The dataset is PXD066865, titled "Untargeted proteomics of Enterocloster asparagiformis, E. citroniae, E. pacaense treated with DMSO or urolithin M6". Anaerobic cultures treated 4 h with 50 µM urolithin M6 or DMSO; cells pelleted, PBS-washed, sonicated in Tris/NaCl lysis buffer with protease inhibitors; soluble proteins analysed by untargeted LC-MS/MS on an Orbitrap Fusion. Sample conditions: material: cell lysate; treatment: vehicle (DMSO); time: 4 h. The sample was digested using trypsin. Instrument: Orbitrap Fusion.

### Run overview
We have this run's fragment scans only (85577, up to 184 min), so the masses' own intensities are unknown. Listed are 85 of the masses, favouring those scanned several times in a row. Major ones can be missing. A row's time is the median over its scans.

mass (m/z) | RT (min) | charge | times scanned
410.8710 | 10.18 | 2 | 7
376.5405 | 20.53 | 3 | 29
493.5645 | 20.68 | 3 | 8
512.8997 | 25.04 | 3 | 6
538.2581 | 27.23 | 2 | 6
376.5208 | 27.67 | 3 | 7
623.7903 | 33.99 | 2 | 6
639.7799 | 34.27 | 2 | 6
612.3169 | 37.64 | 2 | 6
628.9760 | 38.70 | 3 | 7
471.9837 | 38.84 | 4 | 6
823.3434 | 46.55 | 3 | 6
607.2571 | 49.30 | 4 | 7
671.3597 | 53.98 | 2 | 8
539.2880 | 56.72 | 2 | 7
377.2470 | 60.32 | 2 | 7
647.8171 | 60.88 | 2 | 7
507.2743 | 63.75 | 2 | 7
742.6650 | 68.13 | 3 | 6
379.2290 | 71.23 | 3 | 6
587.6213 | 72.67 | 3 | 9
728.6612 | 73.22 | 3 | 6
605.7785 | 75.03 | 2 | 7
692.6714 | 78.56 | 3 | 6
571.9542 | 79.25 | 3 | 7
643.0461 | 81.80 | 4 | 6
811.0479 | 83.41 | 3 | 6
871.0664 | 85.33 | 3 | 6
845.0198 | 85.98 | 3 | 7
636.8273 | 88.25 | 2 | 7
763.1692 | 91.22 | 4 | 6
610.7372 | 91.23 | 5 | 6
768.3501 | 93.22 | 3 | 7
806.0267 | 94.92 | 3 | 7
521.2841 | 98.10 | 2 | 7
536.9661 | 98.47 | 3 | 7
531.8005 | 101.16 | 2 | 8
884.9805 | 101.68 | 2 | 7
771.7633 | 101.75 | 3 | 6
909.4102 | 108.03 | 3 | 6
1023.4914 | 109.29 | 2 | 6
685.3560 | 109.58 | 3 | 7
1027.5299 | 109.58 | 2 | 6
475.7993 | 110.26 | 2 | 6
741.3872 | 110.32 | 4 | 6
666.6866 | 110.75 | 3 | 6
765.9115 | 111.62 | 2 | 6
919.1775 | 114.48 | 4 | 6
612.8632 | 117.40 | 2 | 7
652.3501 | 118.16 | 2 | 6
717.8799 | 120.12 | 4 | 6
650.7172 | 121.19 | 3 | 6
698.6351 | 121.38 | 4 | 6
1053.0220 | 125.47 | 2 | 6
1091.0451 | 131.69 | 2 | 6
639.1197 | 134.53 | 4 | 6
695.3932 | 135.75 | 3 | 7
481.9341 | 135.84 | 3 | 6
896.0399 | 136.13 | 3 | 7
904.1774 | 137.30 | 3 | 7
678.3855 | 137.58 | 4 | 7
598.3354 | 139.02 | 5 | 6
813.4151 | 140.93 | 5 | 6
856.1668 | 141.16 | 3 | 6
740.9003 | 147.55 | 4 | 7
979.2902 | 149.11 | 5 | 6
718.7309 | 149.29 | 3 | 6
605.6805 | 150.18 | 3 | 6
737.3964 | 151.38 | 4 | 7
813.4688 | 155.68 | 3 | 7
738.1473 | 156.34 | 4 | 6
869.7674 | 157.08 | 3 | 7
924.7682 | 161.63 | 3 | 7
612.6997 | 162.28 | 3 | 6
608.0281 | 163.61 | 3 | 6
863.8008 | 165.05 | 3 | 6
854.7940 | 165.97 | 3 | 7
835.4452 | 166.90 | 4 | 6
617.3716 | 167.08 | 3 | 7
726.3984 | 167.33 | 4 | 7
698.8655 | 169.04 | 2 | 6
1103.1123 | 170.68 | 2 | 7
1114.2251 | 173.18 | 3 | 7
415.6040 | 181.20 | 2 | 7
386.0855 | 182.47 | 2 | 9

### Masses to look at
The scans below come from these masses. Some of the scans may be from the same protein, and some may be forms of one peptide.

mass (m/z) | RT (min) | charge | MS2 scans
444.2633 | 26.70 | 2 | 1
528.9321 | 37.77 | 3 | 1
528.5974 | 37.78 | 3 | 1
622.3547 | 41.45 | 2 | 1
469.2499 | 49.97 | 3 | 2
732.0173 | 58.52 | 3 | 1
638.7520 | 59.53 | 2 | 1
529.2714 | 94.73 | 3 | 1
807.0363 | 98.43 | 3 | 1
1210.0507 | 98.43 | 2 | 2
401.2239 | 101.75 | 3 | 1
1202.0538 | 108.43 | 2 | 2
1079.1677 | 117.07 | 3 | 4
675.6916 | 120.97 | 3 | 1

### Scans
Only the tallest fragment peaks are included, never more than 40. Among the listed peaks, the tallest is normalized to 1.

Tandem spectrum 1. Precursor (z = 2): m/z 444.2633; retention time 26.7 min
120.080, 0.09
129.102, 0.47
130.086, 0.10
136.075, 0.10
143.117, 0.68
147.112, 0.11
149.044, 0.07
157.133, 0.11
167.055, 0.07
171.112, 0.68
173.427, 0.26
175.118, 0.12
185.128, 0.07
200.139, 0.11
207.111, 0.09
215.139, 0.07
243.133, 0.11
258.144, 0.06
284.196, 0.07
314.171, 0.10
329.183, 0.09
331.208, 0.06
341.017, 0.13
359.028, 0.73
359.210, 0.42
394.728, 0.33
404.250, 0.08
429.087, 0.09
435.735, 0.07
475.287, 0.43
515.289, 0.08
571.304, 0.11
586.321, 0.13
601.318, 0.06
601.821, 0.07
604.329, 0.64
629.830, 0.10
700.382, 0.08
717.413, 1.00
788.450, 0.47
Explained peaks: {"y1": 147.112, "y3": 404.250, "y4": 475.287, "y5": 604.329, "y6": 717.413, "y6++": 359.210, "y7": 788.450, "y7++": 394.728, "b2": 171.112, "b3": 284.196, "y1-H2O": 129.102, "y1-NH3": 130.086, "y2-H2O": 258.144, "y5-H2O": 586.321, "y6-NH3": 700.382, "a2": 143.117, "internal AL-CO": 157.133, "internal AL": 185.128, "internal AK": 200.139, "internal LE-CO": 215.139, "internal LE": 243.133, "internal ALE": 314.171, "internal EAK": 329.183}
Peptide: VALEAKEK - 99%

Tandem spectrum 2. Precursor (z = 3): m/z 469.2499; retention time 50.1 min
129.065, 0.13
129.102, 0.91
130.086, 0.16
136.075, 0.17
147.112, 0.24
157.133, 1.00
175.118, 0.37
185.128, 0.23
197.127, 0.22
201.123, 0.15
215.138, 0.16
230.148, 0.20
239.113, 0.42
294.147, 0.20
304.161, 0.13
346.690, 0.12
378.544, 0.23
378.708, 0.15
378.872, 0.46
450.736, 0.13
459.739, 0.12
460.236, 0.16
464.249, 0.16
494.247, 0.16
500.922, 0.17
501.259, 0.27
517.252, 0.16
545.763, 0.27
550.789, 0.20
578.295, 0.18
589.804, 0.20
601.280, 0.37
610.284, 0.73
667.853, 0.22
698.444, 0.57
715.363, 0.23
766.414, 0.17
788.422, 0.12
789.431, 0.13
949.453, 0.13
Explained peaks: {"y1": 147.112, "y2": 294.147, "y4": 464.249, "y5": 578.295, "y8": 949.453, "y10++": 589.804, "y12++": 667.853, "b2": 129.065, "b7": 715.363, "y1-H2O": 129.102, "y1-NH3": 130.086, "y2-CH4SO": 230.148}
Peptide: AGVTKEEINAVM[+15.9949]K - 99%

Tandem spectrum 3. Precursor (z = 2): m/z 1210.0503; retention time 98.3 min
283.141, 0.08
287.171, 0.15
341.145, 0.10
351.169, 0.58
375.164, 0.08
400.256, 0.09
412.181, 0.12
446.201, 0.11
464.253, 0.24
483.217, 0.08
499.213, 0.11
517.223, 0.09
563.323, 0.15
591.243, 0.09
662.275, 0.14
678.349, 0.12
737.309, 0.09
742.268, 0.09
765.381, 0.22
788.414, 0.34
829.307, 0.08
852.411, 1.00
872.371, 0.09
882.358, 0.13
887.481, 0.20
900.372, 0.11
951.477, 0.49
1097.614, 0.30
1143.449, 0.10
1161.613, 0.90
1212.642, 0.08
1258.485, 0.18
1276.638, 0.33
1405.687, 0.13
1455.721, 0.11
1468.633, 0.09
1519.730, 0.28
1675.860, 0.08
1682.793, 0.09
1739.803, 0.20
Explained peaks: {"y3": 351.169, "y4": 464.253, "y5": 563.323, "y6": 678.349, "y7": 765.381, "y8": 852.411, "y9": 951.477, "y11": 1161.613, "y12": 1276.638, "y13": 1405.687, "y14": 1519.730, "y15": 1682.793, "y16": 1739.803, "b6": 517.223, "b8": 737.309, "b9": 900.372, "b11": 1143.449, "b12": 1258.485, "b14": 1468.633, "y3-CH4SO": 287.171, "y4-CH4SO": 400.256, "y8-CH4SO": 788.414, "y9-CH4SO": 887.481, "y11-CH4SO": 1097.614, "y12-CH4SO": 1212.642, "y14-CH4SO": 1455.721, "b4-H2O": 283.141, "b5-H2O": 412.181, "b6-H2O": 499.213, "b7-H2O": 662.275, "b9-H2O": 882.358, "a9": 872.371}
Peptide: AAASESYGYNEDPIVSSDVIGM[+15.9949]K - 99%

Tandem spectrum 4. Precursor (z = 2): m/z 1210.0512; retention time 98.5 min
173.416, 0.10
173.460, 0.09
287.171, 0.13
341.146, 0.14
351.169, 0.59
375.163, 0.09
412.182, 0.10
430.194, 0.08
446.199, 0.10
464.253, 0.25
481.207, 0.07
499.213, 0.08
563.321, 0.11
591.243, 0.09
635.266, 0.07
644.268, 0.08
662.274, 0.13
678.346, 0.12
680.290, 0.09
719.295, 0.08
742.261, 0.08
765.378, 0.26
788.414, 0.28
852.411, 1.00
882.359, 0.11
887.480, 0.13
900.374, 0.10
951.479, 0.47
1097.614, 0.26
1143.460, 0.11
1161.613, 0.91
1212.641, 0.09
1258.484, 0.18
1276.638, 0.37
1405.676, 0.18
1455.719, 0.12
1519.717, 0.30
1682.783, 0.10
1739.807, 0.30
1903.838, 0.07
The same precursor as scan 3 and at about the same time. Shared peaks include that scan's y8, y9, y11, y12, y13, y14, y15 and y16.
Explained peaks: {"y3": 351.169, "y4": 464.253, "y5": 563.321, "y6": 678.346, "y7": 765.378, "y8": 852.411, "y9": 951.479, "y11": 1161.613, "y12": 1276.638, "y13": 1405.676, "y14": 1519.717, "y15": 1682.783, "y16": 1739.807, "b5": 430.194, "b7": 680.290, "b9": 900.374, "b11": 1143.460, "b12": 1258.484, "y3-CH4SO": 287.171, "y8-CH4SO": 788.414, "y9-CH4SO": 887.480, "y11-CH4SO": 1097.614, "y12-CH4SO": 1212.641, "y14-CH4SO": 1455.719, "b5-H2O": 412.182, "b6-H2O": 499.213, "b7-H2O": 662.274, "b8-H2O": 719.295, "b9-H2O": 882.359}
Peptide: AAASESYGYNEDPIVSSDVIGM[+15.9949]K - 99%

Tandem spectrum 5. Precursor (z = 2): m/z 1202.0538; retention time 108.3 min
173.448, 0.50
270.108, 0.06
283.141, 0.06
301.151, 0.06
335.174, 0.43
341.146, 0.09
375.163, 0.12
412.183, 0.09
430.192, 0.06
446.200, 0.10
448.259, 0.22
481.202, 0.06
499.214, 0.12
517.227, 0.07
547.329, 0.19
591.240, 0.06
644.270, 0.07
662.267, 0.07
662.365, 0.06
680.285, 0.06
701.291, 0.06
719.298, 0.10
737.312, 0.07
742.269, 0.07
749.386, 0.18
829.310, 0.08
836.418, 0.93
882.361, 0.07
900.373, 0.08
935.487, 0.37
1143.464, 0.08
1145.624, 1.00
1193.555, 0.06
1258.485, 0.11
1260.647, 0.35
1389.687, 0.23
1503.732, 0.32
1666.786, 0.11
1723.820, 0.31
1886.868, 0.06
Compared with scan 3, this peptide measures about 15.99 Da lighter. The peaks in common include scan 3's b6, b8, b9, b11 and b12. Moved by the same mass: scan 3's y3 to 335.174, y4 to 448.259, y5 to 547.329, y7 to 749.386, y8 to 836.418.
Explained peaks: {"y3": 335.174, "y4": 448.259, "y5": 547.329, "y7": 749.386, "y8": 836.418, "y9": 935.487, "y11": 1145.624, "y12": 1260.647, "y13": 1389.687, "y14": 1503.732, "y15": 1666.786, "y16": 1723.820, "y17": 1886.868, "b4": 301.151, "b5": 430.192, "b6": 517.227, "b7": 680.285, "b8": 737.312, "b9": 900.373, "b11": 1143.464, "b12": 1258.485, "b4-H2O": 283.141, "b5-H2O": 412.183, "b6-H2O": 499.214, "b8-H2O": 719.298, "b9-H2O": 882.361, "precursor-NH3++": 1193.555}
Peptide: AAASESYGYNEDPIVSSDVIGMK - 99%

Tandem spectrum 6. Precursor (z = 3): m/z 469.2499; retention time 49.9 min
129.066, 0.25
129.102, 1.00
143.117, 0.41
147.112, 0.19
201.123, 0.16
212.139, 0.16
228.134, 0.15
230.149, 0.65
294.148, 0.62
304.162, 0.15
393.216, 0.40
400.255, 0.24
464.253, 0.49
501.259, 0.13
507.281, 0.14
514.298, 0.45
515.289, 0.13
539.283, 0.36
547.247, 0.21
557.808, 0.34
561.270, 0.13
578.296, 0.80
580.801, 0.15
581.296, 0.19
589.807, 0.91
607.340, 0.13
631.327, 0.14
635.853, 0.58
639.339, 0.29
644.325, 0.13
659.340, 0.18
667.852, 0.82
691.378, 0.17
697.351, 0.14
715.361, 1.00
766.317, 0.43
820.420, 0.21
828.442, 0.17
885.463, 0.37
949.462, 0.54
Same precursor as scan 2 and at about the same time. The peaks in common include that scan's b7, y1, y2, y4, y5, y8, y10++ and y12++.
Explained peaks: {"y1": 147.112, "y2": 294.148, "y3": 393.216, "y4": 464.253, "y5": 578.296, "y6": 691.378, "y7": 820.420, "y8": 949.462, "y9++": 539.283, "y10++": 589.807, "y11++": 639.339, "y12++": 667.852, "b2": 129.066, "b3": 228.134, "b7": 715.361, "b8": 828.442, "y1-H2O": 129.102, "y2-CH4SO": 230.149, "y4-CH4SO": 400.255, "y5-CH4SO": 514.298, "y5-NH3": 561.270, "y8-CH4SO": 885.463, "y9-CH4SO++": 507.281, "y10-CH4SO++": 557.808, "y10-H2O++": 580.801, "y10-NH3++": 581.296, "y11-CH4SO++": 607.340, "y12-CH4SO++": 635.853, "y12-NH3++": 659.340, "b7-H2O": 697.351, "internal VT": 201.123}
Peptide: AGVTKEEINAVM[+15.9949]K - 99%

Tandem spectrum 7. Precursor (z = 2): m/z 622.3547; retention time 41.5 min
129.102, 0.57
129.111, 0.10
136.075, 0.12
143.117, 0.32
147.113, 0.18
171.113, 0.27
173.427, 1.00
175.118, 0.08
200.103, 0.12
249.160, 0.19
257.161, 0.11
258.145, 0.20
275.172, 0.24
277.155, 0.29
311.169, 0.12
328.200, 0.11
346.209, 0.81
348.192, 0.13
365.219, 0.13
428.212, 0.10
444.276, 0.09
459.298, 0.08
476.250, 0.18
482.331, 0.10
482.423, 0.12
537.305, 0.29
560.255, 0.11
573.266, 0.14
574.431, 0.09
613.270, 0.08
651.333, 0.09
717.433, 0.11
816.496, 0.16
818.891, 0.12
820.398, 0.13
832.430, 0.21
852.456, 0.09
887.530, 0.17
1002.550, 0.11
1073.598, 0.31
Explained peaks: {"y1": 147.113, "y6": 717.433, "y7": 816.496, "y8": 887.530, "y8++": 444.276, "y9": 1002.550, "y10": 1073.598, "y10++": 537.305, "b2": 171.113, "b5": 428.212, "y1-H2O": 129.102, "a2": 143.117}
Peptide: AVADAVNQTVKK - 95%

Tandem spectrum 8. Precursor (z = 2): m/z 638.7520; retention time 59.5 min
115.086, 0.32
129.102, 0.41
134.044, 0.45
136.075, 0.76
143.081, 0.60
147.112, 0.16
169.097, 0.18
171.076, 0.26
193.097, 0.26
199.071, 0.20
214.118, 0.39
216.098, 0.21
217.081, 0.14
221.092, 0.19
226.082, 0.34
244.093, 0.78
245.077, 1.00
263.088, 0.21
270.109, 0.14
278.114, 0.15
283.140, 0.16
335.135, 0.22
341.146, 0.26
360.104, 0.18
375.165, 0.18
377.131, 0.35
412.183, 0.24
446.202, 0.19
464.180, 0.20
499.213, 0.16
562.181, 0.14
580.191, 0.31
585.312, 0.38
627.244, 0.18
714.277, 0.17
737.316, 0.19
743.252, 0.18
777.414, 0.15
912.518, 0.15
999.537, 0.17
Compared with scan 5, the neutral mass is about 1126.60 Da lighter. Shared peaks include scan 5's b8. Shifted by that mass: that scan's y12 to 134.044 (y1 here), y13 to 263.088 (y2 here), y14 to 377.131 (y3 here).
Explained peaks: {"y1": 134.044, "y2": 263.088, "y3": 377.131, "b2": 143.081, "b3": 214.118, "b8": 737.316, "y2-H2O": 245.077, "y3-NH3": 360.104, "y5-NH3": 580.191, "y6-NH3": 743.252, "b4-H2O": 283.140, "b5-H2O": 412.183, "b6-H2O": 499.213, "a2": 115.086, "internal YG-CO": 193.097, "internal SE-H2O": 199.071, "internal NE-CO": 216.098, "internal SE": 217.081, "internal YG": 221.092, "internal NE-H2O": 226.082, "internal NE": 244.093, "internal YN": 278.114, "internal GYN": 335.135, "internal GYNE": 464.180, "Imm-Y": 136.075}
Peptide: AAASESYGYNED - 99%

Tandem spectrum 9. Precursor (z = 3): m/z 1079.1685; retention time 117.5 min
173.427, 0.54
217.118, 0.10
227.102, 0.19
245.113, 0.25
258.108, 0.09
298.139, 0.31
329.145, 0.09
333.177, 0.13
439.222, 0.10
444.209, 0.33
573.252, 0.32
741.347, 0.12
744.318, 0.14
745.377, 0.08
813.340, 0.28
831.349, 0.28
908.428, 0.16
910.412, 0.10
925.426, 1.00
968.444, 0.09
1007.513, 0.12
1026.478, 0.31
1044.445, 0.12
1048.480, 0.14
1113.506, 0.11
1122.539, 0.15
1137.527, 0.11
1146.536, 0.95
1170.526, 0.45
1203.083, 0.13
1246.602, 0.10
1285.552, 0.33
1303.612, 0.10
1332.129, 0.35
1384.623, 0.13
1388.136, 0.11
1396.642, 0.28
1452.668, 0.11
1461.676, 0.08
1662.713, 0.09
Explained peaks: no assignments
Peptide: unidentified

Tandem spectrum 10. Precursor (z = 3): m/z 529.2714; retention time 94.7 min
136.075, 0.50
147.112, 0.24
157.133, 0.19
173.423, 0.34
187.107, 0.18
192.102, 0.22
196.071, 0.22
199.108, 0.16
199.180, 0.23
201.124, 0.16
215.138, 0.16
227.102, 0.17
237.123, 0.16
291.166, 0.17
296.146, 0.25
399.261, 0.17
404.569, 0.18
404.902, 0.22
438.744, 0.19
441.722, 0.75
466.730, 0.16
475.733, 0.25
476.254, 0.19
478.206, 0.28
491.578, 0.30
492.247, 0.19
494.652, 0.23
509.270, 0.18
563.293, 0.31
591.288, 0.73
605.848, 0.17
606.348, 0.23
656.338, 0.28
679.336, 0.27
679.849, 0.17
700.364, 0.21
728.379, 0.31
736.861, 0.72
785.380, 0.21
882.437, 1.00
Explained peaks: {"y1": 147.112, "y3": 291.166, "y5": 509.270, "y6": 656.338, "y7": 785.380, "y8": 882.437, "y8++": 441.722, "y13++": 736.861, "y13+++": 491.578, "b5": 591.288, "b5++": 296.146, "y2-NH3": 187.107, "y5-NH3": 492.247, "y12-H2O++": 679.336, "a5": 563.293, "internal PE-CO": 199.108, "internal PE": 227.102, "internal PENH": 478.206}
Peptide: LPENHLPEFAFSGK - 99%

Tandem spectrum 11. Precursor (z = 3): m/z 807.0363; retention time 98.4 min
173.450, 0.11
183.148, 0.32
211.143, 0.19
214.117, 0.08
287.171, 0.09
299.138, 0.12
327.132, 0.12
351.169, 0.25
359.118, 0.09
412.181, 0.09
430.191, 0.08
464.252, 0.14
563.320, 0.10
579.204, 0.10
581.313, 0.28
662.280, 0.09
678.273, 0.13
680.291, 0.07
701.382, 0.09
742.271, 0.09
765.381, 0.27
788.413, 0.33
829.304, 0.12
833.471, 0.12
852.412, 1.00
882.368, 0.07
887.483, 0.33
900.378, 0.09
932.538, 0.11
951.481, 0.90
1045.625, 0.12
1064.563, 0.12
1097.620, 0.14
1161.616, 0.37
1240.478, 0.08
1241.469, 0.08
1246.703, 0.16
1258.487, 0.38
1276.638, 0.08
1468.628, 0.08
The same neutral mass as scan 4, in a different charge state and at about the same time. Recurring here: that scan's y3, y4, y5, y7, y8, y9, y11 and y12.
Explained peaks: {"y3": 351.169, "y4": 464.252, "y5": 563.320, "y7": 765.381, "y8": 852.412, "y9": 951.481, "y10": 1064.563, "y11": 1161.616, "y11++": 581.313, "y12": 1276.638, "b3": 214.117, "b5": 430.191, "b7": 680.291, "b9": 900.378, "b12": 1258.487, "b14": 1468.628, "y3-CH4SO": 287.171, "y7-CH4SO": 701.382, "y8-CH4SO": 788.413, "y9-CH4SO": 887.483, "y11-CH4SO": 1097.620, "b5-H2O": 412.181, "b7-H2O": 662.280, "b9-H2O": 882.368, "b12-H2O": 1240.478, "b12-NH3": 1241.469, "internal PI-CO": 183.148, "internal PI": 211.143, "internal NED": 359.118}
Peptide: AAASESYGYNEDPIVSSDVIGM[+15.9949]K - 99%

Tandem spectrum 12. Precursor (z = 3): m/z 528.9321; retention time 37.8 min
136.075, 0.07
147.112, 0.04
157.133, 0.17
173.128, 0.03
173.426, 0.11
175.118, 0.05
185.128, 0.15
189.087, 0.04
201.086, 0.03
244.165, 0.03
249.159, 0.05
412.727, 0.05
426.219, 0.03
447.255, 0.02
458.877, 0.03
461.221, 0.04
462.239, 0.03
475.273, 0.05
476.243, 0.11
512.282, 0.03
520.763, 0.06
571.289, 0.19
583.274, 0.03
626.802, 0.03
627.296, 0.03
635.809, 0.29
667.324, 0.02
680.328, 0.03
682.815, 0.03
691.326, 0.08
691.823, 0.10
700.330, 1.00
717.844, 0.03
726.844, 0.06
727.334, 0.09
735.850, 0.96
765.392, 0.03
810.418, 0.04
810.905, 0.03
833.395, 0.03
Explained peaks: {"y1": 175.118, "y3": 426.219, "y6++": 412.727, "y8++": 520.763, "y9++": 571.289, "y10++": 635.809, "y11++": 700.330, "y12++": 735.850, "b2": 185.128, "y10-H2O++": 626.802, "y10-NH3++": 627.296, "y11-H2O++": 691.326, "y11-NH3++": 691.823, "y12-H2O++": 726.844, "y12-NH3++": 727.334, "a2": 157.133, "internal TS": 189.087, "internal AE": 201.086}
Peptide: IAEETSELREHNR picked at isotope +1 - 99%

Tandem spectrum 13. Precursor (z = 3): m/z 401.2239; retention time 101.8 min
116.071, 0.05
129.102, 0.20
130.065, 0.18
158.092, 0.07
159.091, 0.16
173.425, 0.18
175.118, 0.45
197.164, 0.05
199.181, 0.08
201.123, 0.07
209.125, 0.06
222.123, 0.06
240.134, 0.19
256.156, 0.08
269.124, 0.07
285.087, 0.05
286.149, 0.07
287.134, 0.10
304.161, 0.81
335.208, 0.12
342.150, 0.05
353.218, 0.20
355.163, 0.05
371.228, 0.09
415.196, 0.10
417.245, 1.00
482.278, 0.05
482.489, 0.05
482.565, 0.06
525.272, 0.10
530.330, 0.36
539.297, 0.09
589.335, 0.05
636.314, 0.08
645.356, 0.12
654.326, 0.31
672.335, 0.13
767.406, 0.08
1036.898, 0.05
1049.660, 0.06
Explained peaks: {"y1": 175.118, "y2": 304.161, "y3": 417.245, "y3++": 209.125, "y4": 530.330, "y5": 645.356, "b3": 371.228, "b5": 672.335, "y1-NH3": 158.092, "y2-H2O": 286.149, "y2-NH3": 287.134, "b2-H2O": 240.134, "b3-H2O": 353.218, "b4-H2O": 539.297, "b5-H2O": 654.326, "b6-H2O": 767.406, "internal IWD": 415.196, "Imm-W": 159.091}
Peptide: EKIWDLIER - 99%

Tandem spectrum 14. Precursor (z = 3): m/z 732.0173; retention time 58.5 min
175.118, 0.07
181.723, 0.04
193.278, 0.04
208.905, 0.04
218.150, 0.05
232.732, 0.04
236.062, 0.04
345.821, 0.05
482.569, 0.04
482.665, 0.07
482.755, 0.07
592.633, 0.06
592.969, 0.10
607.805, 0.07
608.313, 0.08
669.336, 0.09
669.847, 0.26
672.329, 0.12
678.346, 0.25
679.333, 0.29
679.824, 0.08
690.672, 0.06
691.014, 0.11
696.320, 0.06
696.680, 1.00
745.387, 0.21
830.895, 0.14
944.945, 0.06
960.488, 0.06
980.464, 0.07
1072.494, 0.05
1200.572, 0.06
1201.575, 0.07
Explained peaks: no assignments
Peptide: unidentified

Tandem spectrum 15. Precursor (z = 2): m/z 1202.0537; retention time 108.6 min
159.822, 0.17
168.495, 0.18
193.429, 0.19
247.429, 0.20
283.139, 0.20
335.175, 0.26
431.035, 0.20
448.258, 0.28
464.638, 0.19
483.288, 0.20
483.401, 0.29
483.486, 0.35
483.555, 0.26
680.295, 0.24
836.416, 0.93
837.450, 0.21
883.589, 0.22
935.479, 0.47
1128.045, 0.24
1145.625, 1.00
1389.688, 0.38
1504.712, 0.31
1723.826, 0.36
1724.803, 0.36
Same precursor as scan 5 and at about the same time. Recurring here: that scan's b7, y3, y4, y8, y9, y11, y13 and y16.
Explained peaks: {"y3": 335.175, "y4": 448.258, "y8": 836.416, "y9": 935.479, "y11": 1145.625, "y13": 1389.688, "y16": 1723.826, "b7": 680.295, "b4-H2O": 283.139}
Peptide: AAASESYGYNEDPIVSSDVIGMK - 90%

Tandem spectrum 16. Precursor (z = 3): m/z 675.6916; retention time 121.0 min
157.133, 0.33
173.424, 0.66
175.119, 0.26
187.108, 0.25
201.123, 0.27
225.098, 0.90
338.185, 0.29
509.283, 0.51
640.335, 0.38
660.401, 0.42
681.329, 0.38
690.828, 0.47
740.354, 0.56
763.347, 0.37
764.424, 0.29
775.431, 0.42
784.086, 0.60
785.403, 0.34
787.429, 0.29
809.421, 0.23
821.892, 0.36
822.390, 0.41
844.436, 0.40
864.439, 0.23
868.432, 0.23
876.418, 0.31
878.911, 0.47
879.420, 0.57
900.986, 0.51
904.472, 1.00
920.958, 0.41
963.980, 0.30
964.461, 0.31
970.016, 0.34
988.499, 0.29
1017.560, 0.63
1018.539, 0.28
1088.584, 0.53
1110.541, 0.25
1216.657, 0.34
Explained peaks: {"y1": 175.119, "y6": 660.401, "y7": 775.431, "y8": 904.472, "y9": 1017.560, "y9++": 509.283, "y10": 1088.584, "y11": 1216.657, "y15++": 844.436, "y16++": 900.986, "b2": 225.098, "b3": 338.185, "b6": 681.329, "b7": 809.421, "internal SL": 201.123}
Peptide: SHLDDLKQALEDTSLALR - 99%

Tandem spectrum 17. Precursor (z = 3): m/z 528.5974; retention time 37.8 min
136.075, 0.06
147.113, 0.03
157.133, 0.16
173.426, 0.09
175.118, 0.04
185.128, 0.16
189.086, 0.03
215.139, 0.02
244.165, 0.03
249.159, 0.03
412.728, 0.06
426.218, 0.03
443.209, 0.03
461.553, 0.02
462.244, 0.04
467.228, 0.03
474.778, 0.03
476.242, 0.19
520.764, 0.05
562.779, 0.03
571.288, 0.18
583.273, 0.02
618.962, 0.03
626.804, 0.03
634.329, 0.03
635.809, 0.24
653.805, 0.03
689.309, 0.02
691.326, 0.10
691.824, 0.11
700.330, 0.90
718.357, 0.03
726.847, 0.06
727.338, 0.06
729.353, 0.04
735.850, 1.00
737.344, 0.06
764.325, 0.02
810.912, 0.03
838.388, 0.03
Explained peaks: {"y1": 175.118, "y3": 426.218, "y6++": 412.728, "y8++": 520.764, "y9++": 571.288, "y10++": 635.809, "y11++": 700.330, "y12++": 735.850, "b2": 185.128, "b4": 443.209, "y9-NH3++": 562.779, "y10-H2O++": 626.804, "y11-H2O++": 691.326, "y11-NH3++": 691.824, "y12-H2O++": 726.847, "y12-NH3++": 727.338, "a2": 157.133, "internal TS": 189.086}
Peptide: IAEETSELREHNR - 99%

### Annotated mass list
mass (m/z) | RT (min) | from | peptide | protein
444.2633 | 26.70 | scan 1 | VALEAKEK | engB
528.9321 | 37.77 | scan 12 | IAEETSELREHNR picked at isotope +1 | ATPase involved in DNA repair (A0AA41FDG4)
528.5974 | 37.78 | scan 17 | IAEETSELREHNR | ATPase involved in DNA repair (A0AA41FDG4)
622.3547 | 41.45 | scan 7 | AVADAVNQTVKK | ATPase involved in DNA repair (A0AA41FDG4)
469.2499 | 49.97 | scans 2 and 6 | AGVTKEEINAVM[+15.9949]K | Glyceraldehyde 3-phosphate dehydrogenase domain protein (C0CYN9)
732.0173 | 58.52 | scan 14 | no label | -
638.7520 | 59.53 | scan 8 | AAASESYGYNED | Glyceraldehyde 3-phosphate dehydrogenase domain protein (C0CYN9)
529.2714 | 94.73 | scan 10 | LPENHLPEFAFSGK | engB
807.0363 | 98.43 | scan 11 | AAASESYGYNEDPIVSSDVIGM[+15.9949]K | Glyceraldehyde 3-phosphate dehydrogenase domain protein (C0CYN9)
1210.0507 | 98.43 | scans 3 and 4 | AAASESYGYNEDPIVSSDVIGM[+15.9949]K | Glyceraldehyde 3-phosphate dehydrogenase domain protein (C0CYN9)
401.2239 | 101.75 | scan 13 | EKIWDLIER | engB
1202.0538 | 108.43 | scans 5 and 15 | AAASESYGYNEDPIVSSDVIGMK | Glyceraldehyde 3-phosphate dehydrogenase domain protein (C0CYN9)
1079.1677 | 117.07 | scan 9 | no label | -
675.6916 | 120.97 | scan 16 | SHLDDLKQALEDTSLALR | ATPase involved in DNA repair (A0AA41FDG4)

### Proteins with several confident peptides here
- Scans 1, 10 and 13: 3 peptides of Probable GTP-binding protein EngB (engB, C0D187, [Clostridium] asparagiforme). These scans cover residues 18-31, 84-91 and 183-191 of its 206 residues.
- Scans 2, 3, 4, 5, 6, 8, 11 and 15: 3 peptides of Glyceraldehyde 3-phosphate dehydrogenase domain protein (CLOSTASPAR_02116, C0CYN9, [Clostridium] asparagiforme). These scans cover residues 177-212 of its 261 residues.
- Scans 7, 12, 16 and 17: 3 peptides of ATPase involved in DNA repair (GPL26_06890, A0AA41FDG4, Enterocloster citroniae). These scans cover residues 49-60, 99-111 and 289-306 of its 365 residues.